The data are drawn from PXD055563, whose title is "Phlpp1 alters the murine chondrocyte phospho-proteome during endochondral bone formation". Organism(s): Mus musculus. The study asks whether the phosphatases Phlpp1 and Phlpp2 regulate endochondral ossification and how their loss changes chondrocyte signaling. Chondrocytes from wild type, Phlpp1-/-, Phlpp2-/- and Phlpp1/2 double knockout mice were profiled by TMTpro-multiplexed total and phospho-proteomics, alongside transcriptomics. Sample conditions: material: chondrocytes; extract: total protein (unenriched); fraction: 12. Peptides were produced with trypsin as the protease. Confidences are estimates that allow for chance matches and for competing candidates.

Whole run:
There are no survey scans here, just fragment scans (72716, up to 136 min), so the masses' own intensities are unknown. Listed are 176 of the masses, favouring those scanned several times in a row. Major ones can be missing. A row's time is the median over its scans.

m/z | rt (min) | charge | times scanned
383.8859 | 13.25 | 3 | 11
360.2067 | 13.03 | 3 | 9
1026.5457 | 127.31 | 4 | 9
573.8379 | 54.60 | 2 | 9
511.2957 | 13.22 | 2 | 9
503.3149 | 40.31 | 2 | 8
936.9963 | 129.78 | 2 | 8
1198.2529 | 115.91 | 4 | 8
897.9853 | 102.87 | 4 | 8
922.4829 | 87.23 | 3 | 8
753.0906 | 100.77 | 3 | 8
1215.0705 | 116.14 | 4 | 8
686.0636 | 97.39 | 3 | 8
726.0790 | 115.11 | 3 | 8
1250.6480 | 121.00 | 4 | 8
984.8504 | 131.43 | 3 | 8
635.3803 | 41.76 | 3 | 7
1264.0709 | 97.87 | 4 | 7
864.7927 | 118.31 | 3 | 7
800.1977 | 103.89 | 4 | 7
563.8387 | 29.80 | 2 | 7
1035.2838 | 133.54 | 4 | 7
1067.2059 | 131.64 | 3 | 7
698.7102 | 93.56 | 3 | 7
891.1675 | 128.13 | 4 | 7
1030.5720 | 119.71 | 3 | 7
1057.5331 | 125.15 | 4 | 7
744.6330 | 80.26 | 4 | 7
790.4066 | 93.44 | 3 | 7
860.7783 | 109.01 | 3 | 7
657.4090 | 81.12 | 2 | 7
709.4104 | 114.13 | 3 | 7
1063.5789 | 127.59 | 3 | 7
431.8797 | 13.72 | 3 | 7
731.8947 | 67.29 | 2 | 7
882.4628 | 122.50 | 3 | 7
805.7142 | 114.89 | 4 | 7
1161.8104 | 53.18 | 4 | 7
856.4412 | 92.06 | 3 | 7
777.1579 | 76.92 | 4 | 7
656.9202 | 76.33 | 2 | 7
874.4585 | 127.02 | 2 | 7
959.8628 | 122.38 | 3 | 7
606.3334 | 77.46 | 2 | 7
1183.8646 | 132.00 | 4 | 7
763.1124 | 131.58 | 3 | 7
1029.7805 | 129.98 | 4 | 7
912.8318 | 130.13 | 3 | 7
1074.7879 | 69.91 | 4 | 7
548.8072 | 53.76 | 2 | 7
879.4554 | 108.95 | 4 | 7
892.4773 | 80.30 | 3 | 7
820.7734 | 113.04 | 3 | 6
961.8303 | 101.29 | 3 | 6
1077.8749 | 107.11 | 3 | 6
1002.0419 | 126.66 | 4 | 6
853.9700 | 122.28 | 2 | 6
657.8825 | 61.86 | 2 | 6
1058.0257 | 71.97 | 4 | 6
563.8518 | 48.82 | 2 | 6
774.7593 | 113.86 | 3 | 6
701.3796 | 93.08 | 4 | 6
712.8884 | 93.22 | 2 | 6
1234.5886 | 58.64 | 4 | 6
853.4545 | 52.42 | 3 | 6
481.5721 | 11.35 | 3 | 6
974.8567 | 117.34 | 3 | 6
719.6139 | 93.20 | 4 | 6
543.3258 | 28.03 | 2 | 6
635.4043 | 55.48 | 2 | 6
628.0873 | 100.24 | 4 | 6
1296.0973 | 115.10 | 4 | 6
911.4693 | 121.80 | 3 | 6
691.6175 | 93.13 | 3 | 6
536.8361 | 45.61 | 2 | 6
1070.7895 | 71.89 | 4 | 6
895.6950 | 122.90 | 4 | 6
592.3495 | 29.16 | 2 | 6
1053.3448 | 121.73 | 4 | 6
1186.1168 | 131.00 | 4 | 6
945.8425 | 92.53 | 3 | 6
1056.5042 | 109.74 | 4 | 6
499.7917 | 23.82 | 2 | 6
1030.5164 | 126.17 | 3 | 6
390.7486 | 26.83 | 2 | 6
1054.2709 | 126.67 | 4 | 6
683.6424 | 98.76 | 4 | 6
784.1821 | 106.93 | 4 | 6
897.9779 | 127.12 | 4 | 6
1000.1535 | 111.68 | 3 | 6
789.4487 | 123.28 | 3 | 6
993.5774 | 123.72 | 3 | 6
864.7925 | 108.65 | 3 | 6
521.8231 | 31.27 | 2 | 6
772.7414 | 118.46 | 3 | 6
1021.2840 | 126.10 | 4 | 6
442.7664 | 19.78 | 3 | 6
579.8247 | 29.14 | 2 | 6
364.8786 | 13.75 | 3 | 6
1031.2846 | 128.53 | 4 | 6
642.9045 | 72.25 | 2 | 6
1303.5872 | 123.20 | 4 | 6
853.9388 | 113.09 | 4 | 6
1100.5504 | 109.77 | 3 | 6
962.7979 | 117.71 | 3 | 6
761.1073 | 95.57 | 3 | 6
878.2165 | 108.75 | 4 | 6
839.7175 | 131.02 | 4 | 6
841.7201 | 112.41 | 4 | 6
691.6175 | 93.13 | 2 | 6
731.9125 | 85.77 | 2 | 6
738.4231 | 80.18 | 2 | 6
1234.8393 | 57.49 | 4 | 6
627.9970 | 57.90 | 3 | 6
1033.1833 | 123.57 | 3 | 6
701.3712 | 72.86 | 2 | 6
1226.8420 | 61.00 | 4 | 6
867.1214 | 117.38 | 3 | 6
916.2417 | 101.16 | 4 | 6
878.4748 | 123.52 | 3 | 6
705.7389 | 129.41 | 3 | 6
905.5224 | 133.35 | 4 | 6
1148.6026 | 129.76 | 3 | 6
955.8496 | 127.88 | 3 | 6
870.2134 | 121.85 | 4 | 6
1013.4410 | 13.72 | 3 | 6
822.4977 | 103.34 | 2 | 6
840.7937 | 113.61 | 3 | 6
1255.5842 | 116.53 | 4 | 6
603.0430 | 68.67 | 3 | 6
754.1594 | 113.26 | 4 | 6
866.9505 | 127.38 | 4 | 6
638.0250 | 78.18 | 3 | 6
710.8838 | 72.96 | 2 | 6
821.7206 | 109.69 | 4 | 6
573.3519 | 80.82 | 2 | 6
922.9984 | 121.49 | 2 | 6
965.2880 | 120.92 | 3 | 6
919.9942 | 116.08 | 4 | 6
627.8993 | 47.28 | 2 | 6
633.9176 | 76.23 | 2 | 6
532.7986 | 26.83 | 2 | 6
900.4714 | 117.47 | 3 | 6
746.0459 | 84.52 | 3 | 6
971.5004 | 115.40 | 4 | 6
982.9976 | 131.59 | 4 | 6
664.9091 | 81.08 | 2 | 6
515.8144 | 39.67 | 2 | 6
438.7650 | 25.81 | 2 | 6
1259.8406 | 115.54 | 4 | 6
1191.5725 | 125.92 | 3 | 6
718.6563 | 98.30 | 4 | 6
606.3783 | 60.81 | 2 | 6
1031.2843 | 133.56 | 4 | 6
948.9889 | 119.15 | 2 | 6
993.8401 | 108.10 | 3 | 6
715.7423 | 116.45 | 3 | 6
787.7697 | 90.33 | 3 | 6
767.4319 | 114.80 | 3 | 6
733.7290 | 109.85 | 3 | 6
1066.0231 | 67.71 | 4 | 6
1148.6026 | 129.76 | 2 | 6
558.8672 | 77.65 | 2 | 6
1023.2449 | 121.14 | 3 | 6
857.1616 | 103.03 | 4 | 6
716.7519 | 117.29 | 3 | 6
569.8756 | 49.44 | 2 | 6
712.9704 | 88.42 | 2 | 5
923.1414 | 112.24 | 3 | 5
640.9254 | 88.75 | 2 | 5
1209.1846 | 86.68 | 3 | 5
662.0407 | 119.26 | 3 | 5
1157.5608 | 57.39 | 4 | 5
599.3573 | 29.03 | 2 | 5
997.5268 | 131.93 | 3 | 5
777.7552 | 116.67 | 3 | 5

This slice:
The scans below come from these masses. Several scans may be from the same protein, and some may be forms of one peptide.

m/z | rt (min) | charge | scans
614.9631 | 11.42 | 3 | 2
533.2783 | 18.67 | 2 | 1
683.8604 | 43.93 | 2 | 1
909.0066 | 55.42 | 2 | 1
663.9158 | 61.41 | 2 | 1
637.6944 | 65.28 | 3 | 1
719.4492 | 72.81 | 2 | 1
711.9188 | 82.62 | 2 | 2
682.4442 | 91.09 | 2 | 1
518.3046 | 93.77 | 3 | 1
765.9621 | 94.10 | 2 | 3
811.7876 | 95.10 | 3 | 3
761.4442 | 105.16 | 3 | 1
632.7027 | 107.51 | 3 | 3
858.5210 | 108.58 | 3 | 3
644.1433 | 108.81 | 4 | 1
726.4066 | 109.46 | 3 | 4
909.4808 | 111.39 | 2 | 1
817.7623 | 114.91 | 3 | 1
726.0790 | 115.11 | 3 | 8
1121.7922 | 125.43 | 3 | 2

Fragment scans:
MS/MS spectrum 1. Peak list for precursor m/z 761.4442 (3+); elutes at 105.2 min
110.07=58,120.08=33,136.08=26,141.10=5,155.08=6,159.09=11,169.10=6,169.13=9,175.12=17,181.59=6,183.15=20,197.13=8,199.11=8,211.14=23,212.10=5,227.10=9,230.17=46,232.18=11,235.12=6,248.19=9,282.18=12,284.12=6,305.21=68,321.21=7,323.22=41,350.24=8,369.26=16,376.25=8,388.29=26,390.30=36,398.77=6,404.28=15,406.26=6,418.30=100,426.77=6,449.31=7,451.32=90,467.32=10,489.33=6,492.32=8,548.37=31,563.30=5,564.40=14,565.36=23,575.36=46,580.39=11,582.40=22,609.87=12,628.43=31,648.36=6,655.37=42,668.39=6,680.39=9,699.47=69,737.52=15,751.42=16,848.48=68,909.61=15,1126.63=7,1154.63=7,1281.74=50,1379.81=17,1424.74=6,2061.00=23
Peptide: (tmtpro)-LPIAPLIMGSHPADNK(tmtpro) (0.99)
Labelled peaks: immonium H = 110.07; PIA internal = 282.18; PAD internal = 284.12; whole tag = 305.21; a1 = 390.30; b1 = 418.30; y1 = 451.32; PIAPL internal = 492.32; y2 = 565.36; b3 = 628.43; y3 = 680.39; b4 = 699.47; y4 = 751.42; y5 = 848.48; b6 = 909.61

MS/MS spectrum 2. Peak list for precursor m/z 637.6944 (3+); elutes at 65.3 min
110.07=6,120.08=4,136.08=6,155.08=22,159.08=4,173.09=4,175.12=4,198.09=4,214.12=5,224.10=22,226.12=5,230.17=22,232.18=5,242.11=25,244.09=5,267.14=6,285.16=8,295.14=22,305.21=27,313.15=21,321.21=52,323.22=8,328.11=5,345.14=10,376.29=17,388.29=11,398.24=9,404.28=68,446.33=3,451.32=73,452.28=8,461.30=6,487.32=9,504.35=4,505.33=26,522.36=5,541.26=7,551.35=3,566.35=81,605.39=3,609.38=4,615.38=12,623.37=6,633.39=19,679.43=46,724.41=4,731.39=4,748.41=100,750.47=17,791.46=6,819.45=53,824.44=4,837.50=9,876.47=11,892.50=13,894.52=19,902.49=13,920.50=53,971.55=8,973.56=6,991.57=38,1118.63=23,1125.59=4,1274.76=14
Peptide: (tmtpro)-VTQDATPGSALDK(tmtpro) (0.99)
Labelled peaks: PG internal = 155.08; SA internal = 159.08; AT internal = 173.09; PGS-H2O internal = 224.10; PGS internal = 242.11; QD internal = 244.09; whole tag = 305.21; PGSA internal = 313.15; TQD internal = 345.14; a1 = 376.29; b1 = 404.28; y1 = 451.32; b2-H2O = 487.32; b2 = 505.33; PGSALD internal = 541.26; y2 = 566.35; a3 = 605.39; b3-H2O = 615.38; b3 = 633.39; y3 = 679.43; b4-NH3 = 731.39; b4 = 748.41; y4 = 750.47; a5 = 791.46; b5 = 819.45; y5 = 837.50; a6 = 892.50; y6 = 894.52; b6-H2O = 902.49; b6 = 920.50; y7-H2O = 973.56; y7 = 991.57

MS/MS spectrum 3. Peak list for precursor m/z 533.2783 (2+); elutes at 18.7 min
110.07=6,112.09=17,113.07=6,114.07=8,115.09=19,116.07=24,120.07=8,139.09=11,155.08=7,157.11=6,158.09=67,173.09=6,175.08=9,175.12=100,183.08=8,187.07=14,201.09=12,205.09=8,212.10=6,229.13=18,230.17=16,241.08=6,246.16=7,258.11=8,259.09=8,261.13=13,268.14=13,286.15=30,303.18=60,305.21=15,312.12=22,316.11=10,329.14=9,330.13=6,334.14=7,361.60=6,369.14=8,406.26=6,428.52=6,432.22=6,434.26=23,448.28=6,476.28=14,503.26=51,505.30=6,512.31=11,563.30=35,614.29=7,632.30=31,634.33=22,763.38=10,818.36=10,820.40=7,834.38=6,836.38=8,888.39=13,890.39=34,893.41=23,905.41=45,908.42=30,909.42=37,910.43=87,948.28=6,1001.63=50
Peptide: (tmtpro)-EEAEGAR (0.99)
Labelled peaks: immonium R-NH3 = 112.09; y1-H2O = 157.11; y1-NH3 = 158.09; EA-CO internal = 173.09; y1 = 175.12; EA-H2O internal = 183.08; EG internal = 187.07; EA internal = 201.09; y2-NH3 = 229.13; y2 = 246.16; AEG internal = 258.11; y3-NH3 = 286.15; y3 = 303.18; whole tag = 305.21; EAE-H2O internal = 312.12; AEGA internal = 329.14; EAE internal = 330.13; a1 = 406.26; y4 = 432.22; b1 = 434.26; y5 = 503.26; b2 = 563.30; y6-H2O = 614.29; y6 = 632.30; b3 = 634.33; b4 = 763.38; b5 = 820.40

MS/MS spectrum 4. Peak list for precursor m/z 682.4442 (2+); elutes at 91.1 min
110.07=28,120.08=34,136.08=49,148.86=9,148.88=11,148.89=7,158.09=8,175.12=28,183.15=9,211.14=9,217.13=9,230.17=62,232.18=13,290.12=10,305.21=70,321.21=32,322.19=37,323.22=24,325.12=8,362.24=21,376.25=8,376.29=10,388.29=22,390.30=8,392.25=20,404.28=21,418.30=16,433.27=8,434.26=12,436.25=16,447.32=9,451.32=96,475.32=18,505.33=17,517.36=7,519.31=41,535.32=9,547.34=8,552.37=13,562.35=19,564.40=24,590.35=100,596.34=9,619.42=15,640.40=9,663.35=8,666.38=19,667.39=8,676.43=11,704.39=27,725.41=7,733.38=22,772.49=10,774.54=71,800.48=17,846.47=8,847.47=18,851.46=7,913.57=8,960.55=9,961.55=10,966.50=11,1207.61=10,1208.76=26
Peptide: (tmtpro)-GLDPLLK(tmtpro) (0.95)
Labelled peaks: whole tag = 305.21; b1 = 362.24; a2 = 447.32; y1 = 451.32; b2 = 475.32; a3 = 562.35; y2 = 564.40; b3 = 590.35; a5 = 772.49; y4 = 774.54; b5 = 800.48; b6 = 913.57

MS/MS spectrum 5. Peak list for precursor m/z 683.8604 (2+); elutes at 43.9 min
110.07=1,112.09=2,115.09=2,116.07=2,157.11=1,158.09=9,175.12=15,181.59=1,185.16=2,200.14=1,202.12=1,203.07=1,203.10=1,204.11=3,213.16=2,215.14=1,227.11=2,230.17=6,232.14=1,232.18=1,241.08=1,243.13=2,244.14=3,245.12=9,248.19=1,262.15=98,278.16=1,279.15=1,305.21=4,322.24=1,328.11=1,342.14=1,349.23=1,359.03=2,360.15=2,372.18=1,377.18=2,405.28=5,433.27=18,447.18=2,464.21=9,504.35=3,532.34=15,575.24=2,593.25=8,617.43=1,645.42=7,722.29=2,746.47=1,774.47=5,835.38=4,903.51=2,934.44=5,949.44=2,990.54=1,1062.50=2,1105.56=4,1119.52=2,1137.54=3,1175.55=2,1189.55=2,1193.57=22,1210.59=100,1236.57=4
Peptide: (tmtpro)-QVLEESDSR (0.99)
Labelled peaks: immonium R-NH3 = 112.09; y1-H2O = 157.11; y1-NH3 = 158.09; y1 = 175.12; VL-CO internal = 185.16; SD internal = 203.07; VL internal = 213.16; LE-CO internal = 215.14; LE internal = 243.13; y2-H2O = 244.14; y2-NH3 = 245.12; y2 = 262.15; whole tag = 305.21; y3-NH3 = 360.15; LEE internal = 372.18; y3 = 377.18; a1 = 405.28; b1 = 433.27; y4-NH3 = 447.18; y4 = 464.21; a2 = 504.35; b2 = 532.34; y5-H2O = 575.24; y5 = 593.25; a3 = 617.43; b3 = 645.42; y6 = 722.29; a4 = 746.47; b4 = 774.47; y7 = 835.38; b5 = 903.51; y8 = 934.44; b6 = 990.54; b7 = 1105.56

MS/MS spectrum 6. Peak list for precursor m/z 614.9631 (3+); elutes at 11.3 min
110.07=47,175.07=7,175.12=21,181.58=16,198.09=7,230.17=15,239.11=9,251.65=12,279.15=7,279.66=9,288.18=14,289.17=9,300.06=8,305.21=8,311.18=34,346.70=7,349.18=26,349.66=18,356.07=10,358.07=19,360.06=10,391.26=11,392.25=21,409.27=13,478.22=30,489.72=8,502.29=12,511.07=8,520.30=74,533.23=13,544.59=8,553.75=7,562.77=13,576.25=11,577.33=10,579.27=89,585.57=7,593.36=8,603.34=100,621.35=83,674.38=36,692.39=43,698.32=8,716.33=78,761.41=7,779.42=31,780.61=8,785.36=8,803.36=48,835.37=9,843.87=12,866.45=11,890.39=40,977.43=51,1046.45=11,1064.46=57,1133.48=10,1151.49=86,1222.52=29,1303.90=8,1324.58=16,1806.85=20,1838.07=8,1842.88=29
Peptide: (tmtpro)-SQTASSSSSHTESSR (0.99)
Labelled peaks: immonium H = 110.07; SS internal = 175.07; y1 = 175.12; HT internal = 239.11; whole tag = 305.21; y3 = 349.18; y6-H2O^2 = 349.66; b1 = 392.25; y4 = 478.22; b2-H2O = 502.29; b2 = 520.30; y11^2 = 576.25; y5 = 579.27; a3 = 593.36; b3-H2O = 603.34; b3 = 621.35; b4-H2O = 674.38; b4 = 692.39; y6-H2O = 698.32; y6 = 716.33; b5-H2O = 761.41; b5 = 779.42; y7-H2O = 785.36; y7 = 803.36; b6 = 866.45; y8 = 890.39; y9 = 977.43; y10-H2O = 1046.45; y10 = 1064.46; y11-H2O = 1133.48; y11 = 1151.49; y12 = 1222.52; parent = 1842.88

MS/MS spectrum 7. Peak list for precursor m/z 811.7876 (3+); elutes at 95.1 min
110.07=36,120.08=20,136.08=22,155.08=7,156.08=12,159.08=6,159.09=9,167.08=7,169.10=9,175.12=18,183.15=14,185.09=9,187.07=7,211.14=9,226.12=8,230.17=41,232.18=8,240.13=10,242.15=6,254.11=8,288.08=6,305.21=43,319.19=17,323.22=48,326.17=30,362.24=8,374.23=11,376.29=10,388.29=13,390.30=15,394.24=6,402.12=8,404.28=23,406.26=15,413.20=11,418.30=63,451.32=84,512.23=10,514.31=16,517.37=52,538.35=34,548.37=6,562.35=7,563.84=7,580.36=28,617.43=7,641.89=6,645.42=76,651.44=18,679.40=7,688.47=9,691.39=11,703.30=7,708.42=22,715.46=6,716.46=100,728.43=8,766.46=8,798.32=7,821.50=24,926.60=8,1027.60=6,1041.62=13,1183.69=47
Peptide: (tmtpro)-LVQAPLDADGDNVLQEK(tmtpro) (0.99)
Labelled peaks: DA-CO internal = 159.08; AP internal = 169.10; PL-CO internal = 183.15; DA internal = 187.07; PL internal = 211.14; LQ internal = 242.15; DGD internal = 288.08; whole tag = 305.21; PLD internal = 326.17; a1 = 390.30; DGDN internal = 402.12; b1 = 418.30; y1 = 451.32; PLDAD internal = 512.23; b2 = 517.37; y2-H2O = 562.35; y2 = 580.36; a3 = 617.43; b3 = 645.42; a4 = 688.47; y3-NH3 = 691.39; y3 = 708.42; b4 = 716.46; y4 = 821.50; b6 = 926.60; b7 = 1041.62

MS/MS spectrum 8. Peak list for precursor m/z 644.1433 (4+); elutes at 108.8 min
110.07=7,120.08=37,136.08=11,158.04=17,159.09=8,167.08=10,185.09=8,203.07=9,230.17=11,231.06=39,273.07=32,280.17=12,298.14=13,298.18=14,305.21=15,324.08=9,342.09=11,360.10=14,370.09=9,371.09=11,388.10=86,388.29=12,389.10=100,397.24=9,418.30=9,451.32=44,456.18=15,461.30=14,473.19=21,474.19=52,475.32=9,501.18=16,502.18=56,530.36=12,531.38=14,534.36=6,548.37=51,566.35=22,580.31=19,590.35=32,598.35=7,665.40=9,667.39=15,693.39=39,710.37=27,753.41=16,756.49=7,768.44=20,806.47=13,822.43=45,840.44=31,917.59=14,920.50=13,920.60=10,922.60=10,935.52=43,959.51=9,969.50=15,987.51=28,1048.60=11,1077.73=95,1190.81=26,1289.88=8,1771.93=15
Peptide: (tmtpro)-GIDYSFPSLVLPK(tmtpro)PK(tmtpro) (0.98)
Labelled peaks: immonium F = 120.08; immonium Y = 136.08; PSL-H2O internal = 280.17; PSL internal = 298.18; whole tag = 305.21; PSLV internal = 397.24; y1 = 451.32; b2 = 475.32; y2-H2O = 530.36; y2 = 548.37; b3 = 590.35; b4 = 753.41; b5-H2O = 822.43; b5 = 840.44; a6 = 959.51; b6-H2O = 969.50; b6 = 987.51; y4 = 1077.73; y5 = 1190.81; y6 = 1289.88

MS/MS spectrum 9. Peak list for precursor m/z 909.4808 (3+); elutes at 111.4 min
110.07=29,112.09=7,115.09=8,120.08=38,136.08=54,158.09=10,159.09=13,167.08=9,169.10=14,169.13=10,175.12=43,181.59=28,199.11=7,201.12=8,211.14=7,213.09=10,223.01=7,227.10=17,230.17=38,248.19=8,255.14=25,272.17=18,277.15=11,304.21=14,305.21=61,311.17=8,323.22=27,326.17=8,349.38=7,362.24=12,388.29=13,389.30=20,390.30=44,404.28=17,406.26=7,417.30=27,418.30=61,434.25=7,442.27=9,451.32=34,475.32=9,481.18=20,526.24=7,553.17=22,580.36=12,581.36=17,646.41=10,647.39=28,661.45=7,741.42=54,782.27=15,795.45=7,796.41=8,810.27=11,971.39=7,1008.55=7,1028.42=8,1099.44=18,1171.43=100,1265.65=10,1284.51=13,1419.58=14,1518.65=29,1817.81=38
Peptide: none found

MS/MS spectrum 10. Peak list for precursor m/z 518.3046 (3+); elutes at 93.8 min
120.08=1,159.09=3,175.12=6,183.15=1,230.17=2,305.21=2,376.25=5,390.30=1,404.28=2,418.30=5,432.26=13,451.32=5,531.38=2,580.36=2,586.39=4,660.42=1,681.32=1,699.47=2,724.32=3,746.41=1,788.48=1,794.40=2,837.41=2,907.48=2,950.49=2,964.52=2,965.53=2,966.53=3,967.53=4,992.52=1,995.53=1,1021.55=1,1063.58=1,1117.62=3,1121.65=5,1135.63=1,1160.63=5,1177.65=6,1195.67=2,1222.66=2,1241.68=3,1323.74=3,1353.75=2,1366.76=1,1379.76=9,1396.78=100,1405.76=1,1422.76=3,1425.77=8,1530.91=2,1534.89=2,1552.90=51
Peptide: (tmtpro)-APILIATDVASR with a sodium ion in place of a proton (+21.982 Da) (unlocalised) (0.40)
Labelled peaks: y1 = 175.12; whole tag = 305.21; b1 = 376.25; y4 = 432.26; b3 = 586.39; b4 = 699.47; y7-NH3 = 724.32; y8-NH3 = 837.41; y9-NH3 = 950.49; y10-NH3 = 1063.58; b8 = 1121.65; y11-NH3 = 1160.63; y11 = 1177.65; parent = 1552.90

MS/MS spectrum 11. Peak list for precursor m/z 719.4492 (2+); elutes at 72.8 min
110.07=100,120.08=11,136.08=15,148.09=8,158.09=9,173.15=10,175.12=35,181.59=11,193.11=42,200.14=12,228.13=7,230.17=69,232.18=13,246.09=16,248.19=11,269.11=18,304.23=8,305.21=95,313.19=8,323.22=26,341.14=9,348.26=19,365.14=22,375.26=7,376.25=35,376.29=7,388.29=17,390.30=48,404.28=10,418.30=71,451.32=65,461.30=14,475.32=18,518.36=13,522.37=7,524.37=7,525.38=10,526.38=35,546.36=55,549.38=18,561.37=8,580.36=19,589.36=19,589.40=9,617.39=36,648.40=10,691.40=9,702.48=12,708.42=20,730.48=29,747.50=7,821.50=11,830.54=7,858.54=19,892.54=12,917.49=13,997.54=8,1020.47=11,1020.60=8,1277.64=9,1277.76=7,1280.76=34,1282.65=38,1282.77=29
Peptide: (tmtpro)-LQALQEK(tmtpro) (0.99)
Labelled peaks: whole tag = 305.21; QAL internal = 313.19; a1 = 390.30; b1 = 418.30; y1 = 451.32; a2 = 518.36; b2 = 546.36; y2 = 580.36; a3 = 589.40; b3 = 617.39; y3-NH3 = 691.40; a4 = 702.48; y3 = 708.42; b4 = 730.48; y4 = 821.50; a5 = 830.54; b5 = 858.54; y5 = 892.54; y6 = 1020.60

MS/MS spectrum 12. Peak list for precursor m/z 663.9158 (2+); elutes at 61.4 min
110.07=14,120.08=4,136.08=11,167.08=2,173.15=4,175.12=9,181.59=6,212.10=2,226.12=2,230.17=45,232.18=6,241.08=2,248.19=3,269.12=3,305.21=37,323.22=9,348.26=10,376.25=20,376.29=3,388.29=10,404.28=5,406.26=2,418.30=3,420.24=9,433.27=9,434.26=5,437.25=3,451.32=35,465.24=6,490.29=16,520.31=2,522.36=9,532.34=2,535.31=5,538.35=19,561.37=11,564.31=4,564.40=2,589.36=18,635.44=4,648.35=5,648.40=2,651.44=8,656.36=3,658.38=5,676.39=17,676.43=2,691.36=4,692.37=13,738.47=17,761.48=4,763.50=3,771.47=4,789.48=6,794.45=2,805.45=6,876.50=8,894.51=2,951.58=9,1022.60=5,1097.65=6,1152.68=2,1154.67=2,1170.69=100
Peptide: (tmtpro)-AGGVSLSK(tmtpro) (0.99)
Labelled peaks: whole tag = 305.21; a1 = 348.26; b1 = 376.25; b2 = 433.27; y1 = 451.32; b3 = 490.29; y2 = 538.35; a4 = 561.37; b4 = 589.36; a5 = 648.40; y3 = 651.44; b5-H2O = 658.38; b5 = 676.39; y4 = 738.47; a6 = 761.48; b6-H2O = 771.47; b6 = 789.48; b7 = 876.50; y7 = 951.58

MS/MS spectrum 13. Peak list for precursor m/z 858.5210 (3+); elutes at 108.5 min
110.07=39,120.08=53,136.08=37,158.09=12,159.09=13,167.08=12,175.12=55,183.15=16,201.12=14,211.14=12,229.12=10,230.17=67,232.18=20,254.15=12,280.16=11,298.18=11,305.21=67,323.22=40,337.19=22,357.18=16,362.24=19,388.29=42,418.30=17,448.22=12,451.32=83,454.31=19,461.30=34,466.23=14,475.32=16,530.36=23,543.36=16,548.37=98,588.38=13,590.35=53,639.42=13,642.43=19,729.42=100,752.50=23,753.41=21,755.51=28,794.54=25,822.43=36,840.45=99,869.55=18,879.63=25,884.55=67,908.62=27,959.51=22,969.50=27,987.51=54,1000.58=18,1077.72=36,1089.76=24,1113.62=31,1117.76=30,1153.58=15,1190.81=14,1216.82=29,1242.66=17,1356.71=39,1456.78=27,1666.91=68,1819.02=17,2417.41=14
Same neutral mass as scan 8, in a different charge state and at about the same time. Shared peaks include scan 8's b3, b4, b5, b6, y1, y2, y4 and y5.
Peptide: (tmtpro)-GIDYSFPSLVLPK(tmtpro)PK(tmtpro) (0.99)
Labelled peaks: immonium F = 120.08; immonium Y = 136.08; PSL-H2O internal = 280.16; PSL internal = 298.18; whole tag = 305.21; b1 = 362.24; y1 = 451.32; b2 = 475.32; y2-H2O = 530.36; y2 = 548.37; b3 = 590.35; b4 = 753.41; b5-H2O = 822.43; b5 = 840.45; a6 = 959.51; b6-H2O = 969.50; b6 = 987.51; y4 = 1077.72; b8-H2O = 1153.58; y5 = 1190.81

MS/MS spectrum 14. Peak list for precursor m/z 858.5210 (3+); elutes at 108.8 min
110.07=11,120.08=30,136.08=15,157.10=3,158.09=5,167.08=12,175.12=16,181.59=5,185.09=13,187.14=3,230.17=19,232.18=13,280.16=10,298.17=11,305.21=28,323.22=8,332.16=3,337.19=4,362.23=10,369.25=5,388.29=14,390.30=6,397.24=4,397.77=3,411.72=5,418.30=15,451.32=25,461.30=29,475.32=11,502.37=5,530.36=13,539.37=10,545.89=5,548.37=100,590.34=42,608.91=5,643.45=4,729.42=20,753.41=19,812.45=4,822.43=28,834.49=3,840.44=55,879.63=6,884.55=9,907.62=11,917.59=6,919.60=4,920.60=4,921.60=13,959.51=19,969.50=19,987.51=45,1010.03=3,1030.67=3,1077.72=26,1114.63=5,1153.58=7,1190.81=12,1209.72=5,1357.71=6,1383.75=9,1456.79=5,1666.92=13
The same precursor as scan 13 and at about the same time. Shared peaks include scan 13's b3, b4, b5, b6, y1, y2, y4 and y5.
Peptide: (tmtpro)-GIDYSFPSLVLPK(tmtpro)PK(tmtpro) (0.99)
Labelled peaks: immonium F = 120.08; immonium Y = 136.08; PS-CO internal = 157.10; PS-H2O internal = 167.08; PS internal = 185.09; PSL-H2O internal = 280.16; PSL internal = 298.17; whole tag = 305.21; SFP internal = 332.16; b1 = 362.23; PSLV internal = 397.24; y1 = 451.32; b2 = 475.32; y2-H2O = 530.36; y4^2 = 539.37; y2 = 548.37; b3 = 590.34; LPK(tmtpro) internal = 643.45; b4 = 753.41; a5 = 812.45; b5-H2O = 822.43; b5 = 840.44; a6 = 959.51; b6-H2O = 969.50; b6 = 987.51; y4 = 1077.72; b8-H2O = 1153.58; y5 = 1190.81; b10 = 1383.75

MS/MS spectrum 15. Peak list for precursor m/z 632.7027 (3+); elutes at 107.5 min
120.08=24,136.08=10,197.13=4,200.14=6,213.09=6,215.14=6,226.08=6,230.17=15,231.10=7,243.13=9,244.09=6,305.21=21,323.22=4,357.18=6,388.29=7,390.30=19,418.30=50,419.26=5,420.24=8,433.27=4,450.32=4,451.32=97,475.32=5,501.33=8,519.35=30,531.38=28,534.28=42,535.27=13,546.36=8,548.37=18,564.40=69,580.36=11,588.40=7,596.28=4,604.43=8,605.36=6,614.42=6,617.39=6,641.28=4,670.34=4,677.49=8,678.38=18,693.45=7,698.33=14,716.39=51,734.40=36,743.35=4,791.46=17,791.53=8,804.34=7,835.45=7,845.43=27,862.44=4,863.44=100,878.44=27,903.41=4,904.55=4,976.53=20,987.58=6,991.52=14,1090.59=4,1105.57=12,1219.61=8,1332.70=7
Peptide: (tmtpro)-NDVTELENLIK(tmtpro) (0.99)
Labelled peaks: TE-H2O internal = 213.09; EL-CO internal = 215.14; EN-H2O internal = 226.08; TE internal = 231.10; EL internal = 243.13; EN internal = 244.09; whole tag = 305.21; LEN internal = 357.18; b1 = 419.26; y1 = 451.32; b2 = 534.28; y2 = 564.40; a3 = 605.36; y3 = 677.49; b4-H2O = 716.39; b4 = 734.40; y4 = 791.53; a5 = 835.45; b5-H2O = 845.43; b5 = 863.44; b6 = 976.53; b7 = 1105.57; b8 = 1219.61; b9 = 1332.70

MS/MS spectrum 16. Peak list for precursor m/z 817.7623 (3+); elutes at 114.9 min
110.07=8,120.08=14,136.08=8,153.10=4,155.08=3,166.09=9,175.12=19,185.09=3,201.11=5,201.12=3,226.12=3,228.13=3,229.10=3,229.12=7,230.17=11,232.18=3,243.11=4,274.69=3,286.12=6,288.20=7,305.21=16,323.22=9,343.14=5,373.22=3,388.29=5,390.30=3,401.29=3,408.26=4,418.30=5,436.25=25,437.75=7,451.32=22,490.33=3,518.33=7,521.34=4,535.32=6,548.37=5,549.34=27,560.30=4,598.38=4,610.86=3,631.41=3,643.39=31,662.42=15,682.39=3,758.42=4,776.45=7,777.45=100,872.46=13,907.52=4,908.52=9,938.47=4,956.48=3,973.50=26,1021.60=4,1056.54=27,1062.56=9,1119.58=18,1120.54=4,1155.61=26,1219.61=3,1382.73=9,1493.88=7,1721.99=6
Peptide: (tmtpro)-MLLDPMGGIVM(ox)TNDGNAILR (0.99)
Labelled peaks: y1 = 175.12; PM-CO internal = 201.11; LD-CO internal = 201.12; GGI internal = 228.13; PM internal = 229.10; LD internal = 229.12; GNA internal = 243.11; PMG internal = 286.12; y2 = 288.20; whole tag = 305.21; PMGG internal = 343.14; y3 = 401.29; a1 = 408.26; b1 = 436.25; a2 = 521.34; b2 = 549.34; y6 = 643.39; b3 = 662.42; y7 = 758.42; b4 = 777.45; y8 = 872.46; y9-NH3 = 956.48; y9 = 973.50; y10-CH4SO = 1056.54; b7 = 1062.56; b8 = 1119.58; y10 = 1120.54; y11-CH4SO = 1155.61; y11 = 1219.61; y14-CH4SO = 1382.73

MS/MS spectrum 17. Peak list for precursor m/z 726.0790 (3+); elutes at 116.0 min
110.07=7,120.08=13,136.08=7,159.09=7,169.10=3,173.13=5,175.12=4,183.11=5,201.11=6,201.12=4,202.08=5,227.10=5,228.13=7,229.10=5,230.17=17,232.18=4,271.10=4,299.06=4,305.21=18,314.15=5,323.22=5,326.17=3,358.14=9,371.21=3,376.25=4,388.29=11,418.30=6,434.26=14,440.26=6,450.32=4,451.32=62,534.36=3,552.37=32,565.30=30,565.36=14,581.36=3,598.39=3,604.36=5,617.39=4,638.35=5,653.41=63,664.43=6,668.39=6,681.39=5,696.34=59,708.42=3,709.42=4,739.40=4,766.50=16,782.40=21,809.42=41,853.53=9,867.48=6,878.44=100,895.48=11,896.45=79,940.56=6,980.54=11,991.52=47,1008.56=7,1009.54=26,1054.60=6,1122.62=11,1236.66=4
Peptide: (tmtpro)-EMMLSIINSSITTK(tmtpro) (0.99)
Labelled peaks: LS-CO internal = 173.13; LS-H2O internal = 183.11; LS internal = 201.12; NS internal = 202.08; IN internal = 228.13; whole tag = 305.21; b1 = 434.26; y1 = 451.32; y2-H2O = 534.36; y2 = 552.37; b2 = 565.30; y3 = 653.41; b3 = 696.34; y4 = 766.50; b4 = 809.42; y5 = 853.53; b5-H2O = 878.44; b5 = 896.45; y6 = 940.56; b6-H2O = 991.52; b6 = 1009.54; y7 = 1054.60; b7 = 1122.62; b8 = 1236.66

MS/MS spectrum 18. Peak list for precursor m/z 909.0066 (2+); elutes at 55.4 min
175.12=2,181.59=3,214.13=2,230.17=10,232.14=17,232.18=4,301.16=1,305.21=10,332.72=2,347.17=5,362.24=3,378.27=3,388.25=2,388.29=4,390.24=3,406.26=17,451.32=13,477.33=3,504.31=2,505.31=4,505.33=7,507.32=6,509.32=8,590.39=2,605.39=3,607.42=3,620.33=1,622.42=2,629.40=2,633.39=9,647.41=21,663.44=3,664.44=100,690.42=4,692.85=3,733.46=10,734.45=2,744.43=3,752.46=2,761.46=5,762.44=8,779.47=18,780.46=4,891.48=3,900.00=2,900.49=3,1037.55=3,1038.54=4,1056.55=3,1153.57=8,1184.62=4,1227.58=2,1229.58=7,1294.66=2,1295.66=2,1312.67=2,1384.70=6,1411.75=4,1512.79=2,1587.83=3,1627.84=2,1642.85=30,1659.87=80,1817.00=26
Peptide: (tmtpro)-TVQFEEN(deam)GRK(tmtpro) (0.99)
Labelled peaks: GR internal = 214.13; whole tag = 305.21; a1 = 378.27; b1 = 406.26; y1 = 451.32; a2 = 477.33; b2 = 505.33; y2-NH3 = 590.39; a3 = 605.39; y2 = 607.42; b3 = 633.39; y3-NH3 = 647.41; y3 = 664.44; a4 = 752.46; y4-H2O = 761.46; b4-H2O = 762.44; y4 = 779.47; b4 = 780.46; b5-H2O = 891.48; parent-H2O^2 = 900.00; parent-NH3^2 = 900.49; y6 = 1037.55; b6 = 1038.54; b7 = 1153.57; y7 = 1184.62; y8-H2O = 1294.66; y8-NH3 = 1295.66; y8 = 1312.67; y9 = 1411.75; parent = 1817.00

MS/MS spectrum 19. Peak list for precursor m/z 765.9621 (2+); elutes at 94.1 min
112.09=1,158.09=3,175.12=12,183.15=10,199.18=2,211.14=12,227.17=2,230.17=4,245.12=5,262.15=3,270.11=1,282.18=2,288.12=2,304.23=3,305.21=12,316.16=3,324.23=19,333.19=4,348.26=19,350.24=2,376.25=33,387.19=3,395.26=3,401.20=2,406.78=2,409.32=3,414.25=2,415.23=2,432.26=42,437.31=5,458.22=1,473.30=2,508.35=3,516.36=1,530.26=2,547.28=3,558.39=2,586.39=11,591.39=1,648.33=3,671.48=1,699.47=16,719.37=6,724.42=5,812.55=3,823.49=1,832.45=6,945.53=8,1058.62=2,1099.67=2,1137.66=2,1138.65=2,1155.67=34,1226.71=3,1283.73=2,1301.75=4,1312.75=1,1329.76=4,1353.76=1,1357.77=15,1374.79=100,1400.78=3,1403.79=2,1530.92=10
Peptide: (tmtpro)-APILIATDVASR (0.99)
Labelled peaks: immonium R-NH3 = 112.09; y1-NH3 = 158.09; y1 = 175.12; PI-CO internal = 183.15; IL-CO internal = 199.18; PI internal = 211.14; IL internal = 227.17; y2-NH3 = 245.12; y2 = 262.15; ATD-H2O internal = 270.11; ATD internal = 288.12; whole tag = 305.21; y3-NH3 = 316.16; PIL internal = 324.23; y3 = 333.19; a1 = 348.26; b1 = 376.25; ATDV internal = 387.19; IATD internal = 401.20; y4-H2O = 414.25; y4-NH3 = 415.23; y4 = 432.26; PILI internal = 437.31; b2 = 473.30; PILIA internal = 508.35; y5-NH3 = 530.26; y5 = 547.28; a3 = 558.39; b3 = 586.39; y6 = 648.33; a4 = 671.48; b4 = 699.47; y7 = 719.37; b5 = 812.55; y8 = 832.45; y9 = 945.53; y10 = 1058.62; b8 = 1099.67; y11-H2O = 1137.66; y11-NH3 = 1138.65; y11 = 1155.67; parent = 1530.92

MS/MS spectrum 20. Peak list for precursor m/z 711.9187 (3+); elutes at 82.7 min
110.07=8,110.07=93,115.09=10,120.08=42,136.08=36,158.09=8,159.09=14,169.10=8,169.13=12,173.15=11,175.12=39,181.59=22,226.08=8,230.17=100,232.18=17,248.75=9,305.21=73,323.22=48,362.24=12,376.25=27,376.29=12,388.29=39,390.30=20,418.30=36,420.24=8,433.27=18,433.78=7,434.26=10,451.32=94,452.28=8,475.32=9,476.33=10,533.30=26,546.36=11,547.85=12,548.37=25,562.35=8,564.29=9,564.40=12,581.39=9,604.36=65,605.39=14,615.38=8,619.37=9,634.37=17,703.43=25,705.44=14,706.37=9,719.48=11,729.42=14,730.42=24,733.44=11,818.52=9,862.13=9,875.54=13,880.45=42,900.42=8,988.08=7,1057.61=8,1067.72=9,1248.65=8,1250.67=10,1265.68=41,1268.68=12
Peptide: no confident match

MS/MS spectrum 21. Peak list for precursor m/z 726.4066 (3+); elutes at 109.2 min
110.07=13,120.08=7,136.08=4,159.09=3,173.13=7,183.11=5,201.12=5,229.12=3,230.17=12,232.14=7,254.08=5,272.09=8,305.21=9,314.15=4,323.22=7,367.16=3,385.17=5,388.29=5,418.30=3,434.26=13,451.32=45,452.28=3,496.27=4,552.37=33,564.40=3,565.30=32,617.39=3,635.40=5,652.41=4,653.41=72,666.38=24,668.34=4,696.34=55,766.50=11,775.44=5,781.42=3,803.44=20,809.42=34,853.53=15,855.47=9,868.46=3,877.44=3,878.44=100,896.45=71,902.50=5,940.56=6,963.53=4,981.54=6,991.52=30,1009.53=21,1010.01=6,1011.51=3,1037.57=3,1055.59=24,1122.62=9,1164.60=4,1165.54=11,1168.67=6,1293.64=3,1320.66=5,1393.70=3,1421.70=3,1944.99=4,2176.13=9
Compared with scan 17, the neutral mass is about 0.98 Da heavier. Shared peaks include that scan's b6, b7, y1, y2, y3, y4, y5 and y6. Shifted by that mass: scan 17's y7 to 1055.59.
Peptide: (tmtpro)-EMMLSIIN(deam)SSITTK(tmtpro) (0.99)
Labelled peaks: LS-CO internal = 173.13; LS-H2O internal = 183.11; LS internal = 201.12; IN(deam) internal = 229.12; whole tag = 305.21; b1 = 434.26; y1 = 451.32; y2 = 552.37; b2 = 565.30; y3-H2O = 635.40; y3 = 653.41; a3 = 668.34; b3 = 696.34; y4 = 766.50; a4 = 781.42; b4 = 809.42; y5 = 853.53; a5 = 868.46; b5-H2O = 878.44; b5 = 896.45; y6 = 940.56; a6 = 981.54; b6-H2O = 991.52; b6 = 1009.53; y7-H2O = 1037.57; y7 = 1055.59; b7 = 1122.62; y8 = 1168.67; b10-H2O = 1393.70

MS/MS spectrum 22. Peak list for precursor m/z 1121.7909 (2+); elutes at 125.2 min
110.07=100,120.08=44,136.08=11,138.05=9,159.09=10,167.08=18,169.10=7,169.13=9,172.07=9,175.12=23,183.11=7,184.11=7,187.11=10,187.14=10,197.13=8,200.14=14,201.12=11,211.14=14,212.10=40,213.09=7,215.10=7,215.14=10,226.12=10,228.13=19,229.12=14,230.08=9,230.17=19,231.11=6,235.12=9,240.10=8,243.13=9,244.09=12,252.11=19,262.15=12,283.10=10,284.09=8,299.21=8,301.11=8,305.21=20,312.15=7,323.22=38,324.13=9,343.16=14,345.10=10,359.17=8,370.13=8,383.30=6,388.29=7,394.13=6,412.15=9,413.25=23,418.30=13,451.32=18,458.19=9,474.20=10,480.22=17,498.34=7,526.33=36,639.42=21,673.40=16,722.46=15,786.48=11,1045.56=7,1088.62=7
Peptide: unassigned

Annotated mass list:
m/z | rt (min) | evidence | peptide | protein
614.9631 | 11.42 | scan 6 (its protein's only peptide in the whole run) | (tmtpro)-SQTASSSSSHTESSR | Aff1 (rests on one peptide)
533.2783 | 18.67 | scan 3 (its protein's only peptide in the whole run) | (tmtpro)-EEAEGAR | Trim35 (or a close relative) (rests on one peptide)
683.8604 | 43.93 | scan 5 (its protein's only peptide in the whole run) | (tmtpro)-QVLEESDSR | Slc30a5 (rests on one peptide)
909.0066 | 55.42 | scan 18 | (tmtpro)-TVQFEEN(deam)GRK(tmtpro) | Cct3
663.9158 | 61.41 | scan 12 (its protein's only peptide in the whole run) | (tmtpro)-AGGVSLSK(tmtpro) | Tpst1 (rests on one peptide)
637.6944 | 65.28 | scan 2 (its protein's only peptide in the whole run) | (tmtpro)-VTQDATPGSALDK(tmtpro) | Hmgcs1 (rests on one peptide)
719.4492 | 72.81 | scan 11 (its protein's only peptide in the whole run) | (tmtpro)-LQALQEK(tmtpro) | Srek1ip1 (rests on one peptide)
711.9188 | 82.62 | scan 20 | unassigned | -
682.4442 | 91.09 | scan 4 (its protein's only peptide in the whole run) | (tmtpro)-GLDPLLK(tmtpro) | Ercc5 (rests on one peptide)
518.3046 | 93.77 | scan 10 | (tmtpro)-APILIATDVASR and a sodium ion in place of a proton (+21.982 Da), position not fixed by the fragments (only a guess) | Ddx5 (or a close relative), if the peptide is right
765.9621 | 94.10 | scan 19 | (tmtpro)-APILIATDVASR | Ddx5 (or a close relative)
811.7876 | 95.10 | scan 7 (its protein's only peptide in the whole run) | (tmtpro)-LVQAPLDADGDNVLQEK(tmtpro) | Kif23 (rests on one peptide)
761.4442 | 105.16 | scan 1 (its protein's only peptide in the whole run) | (tmtpro)-LPIAPLIMGSHPADNK(tmtpro) | Med1 (rests on one peptide)
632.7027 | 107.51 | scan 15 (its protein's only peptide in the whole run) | (tmtpro)-NDVTELENLIK(tmtpro) | Sfr1 (rests on one peptide)
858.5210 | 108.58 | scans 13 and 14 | (tmtpro)-GIDYSFPSLVLPK(tmtpro)PK(tmtpro) | Nifk
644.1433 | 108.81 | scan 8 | (tmtpro)-GIDYSFPSLVLPK(tmtpro)PK(tmtpro) | Nifk
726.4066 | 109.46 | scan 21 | (tmtpro)-EMMLSIIN(deam)SSITTK(tmtpro) | Cct3
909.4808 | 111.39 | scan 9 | unassigned | -
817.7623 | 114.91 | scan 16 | (tmtpro)-MLLDPMGGIVM(ox)TNDGNAILR | Cct3
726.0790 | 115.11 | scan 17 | (tmtpro)-EMMLSIINSSITTK(tmtpro) | Cct3
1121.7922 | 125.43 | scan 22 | unassigned | -

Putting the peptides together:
- Scans 16, 17, 18 and 21: 3 peptides of T-complex protein 1 subunit gamma (Cct3, P80318). These scans cover residues 49-68, 150-163 and 182-191 of its 545 residues.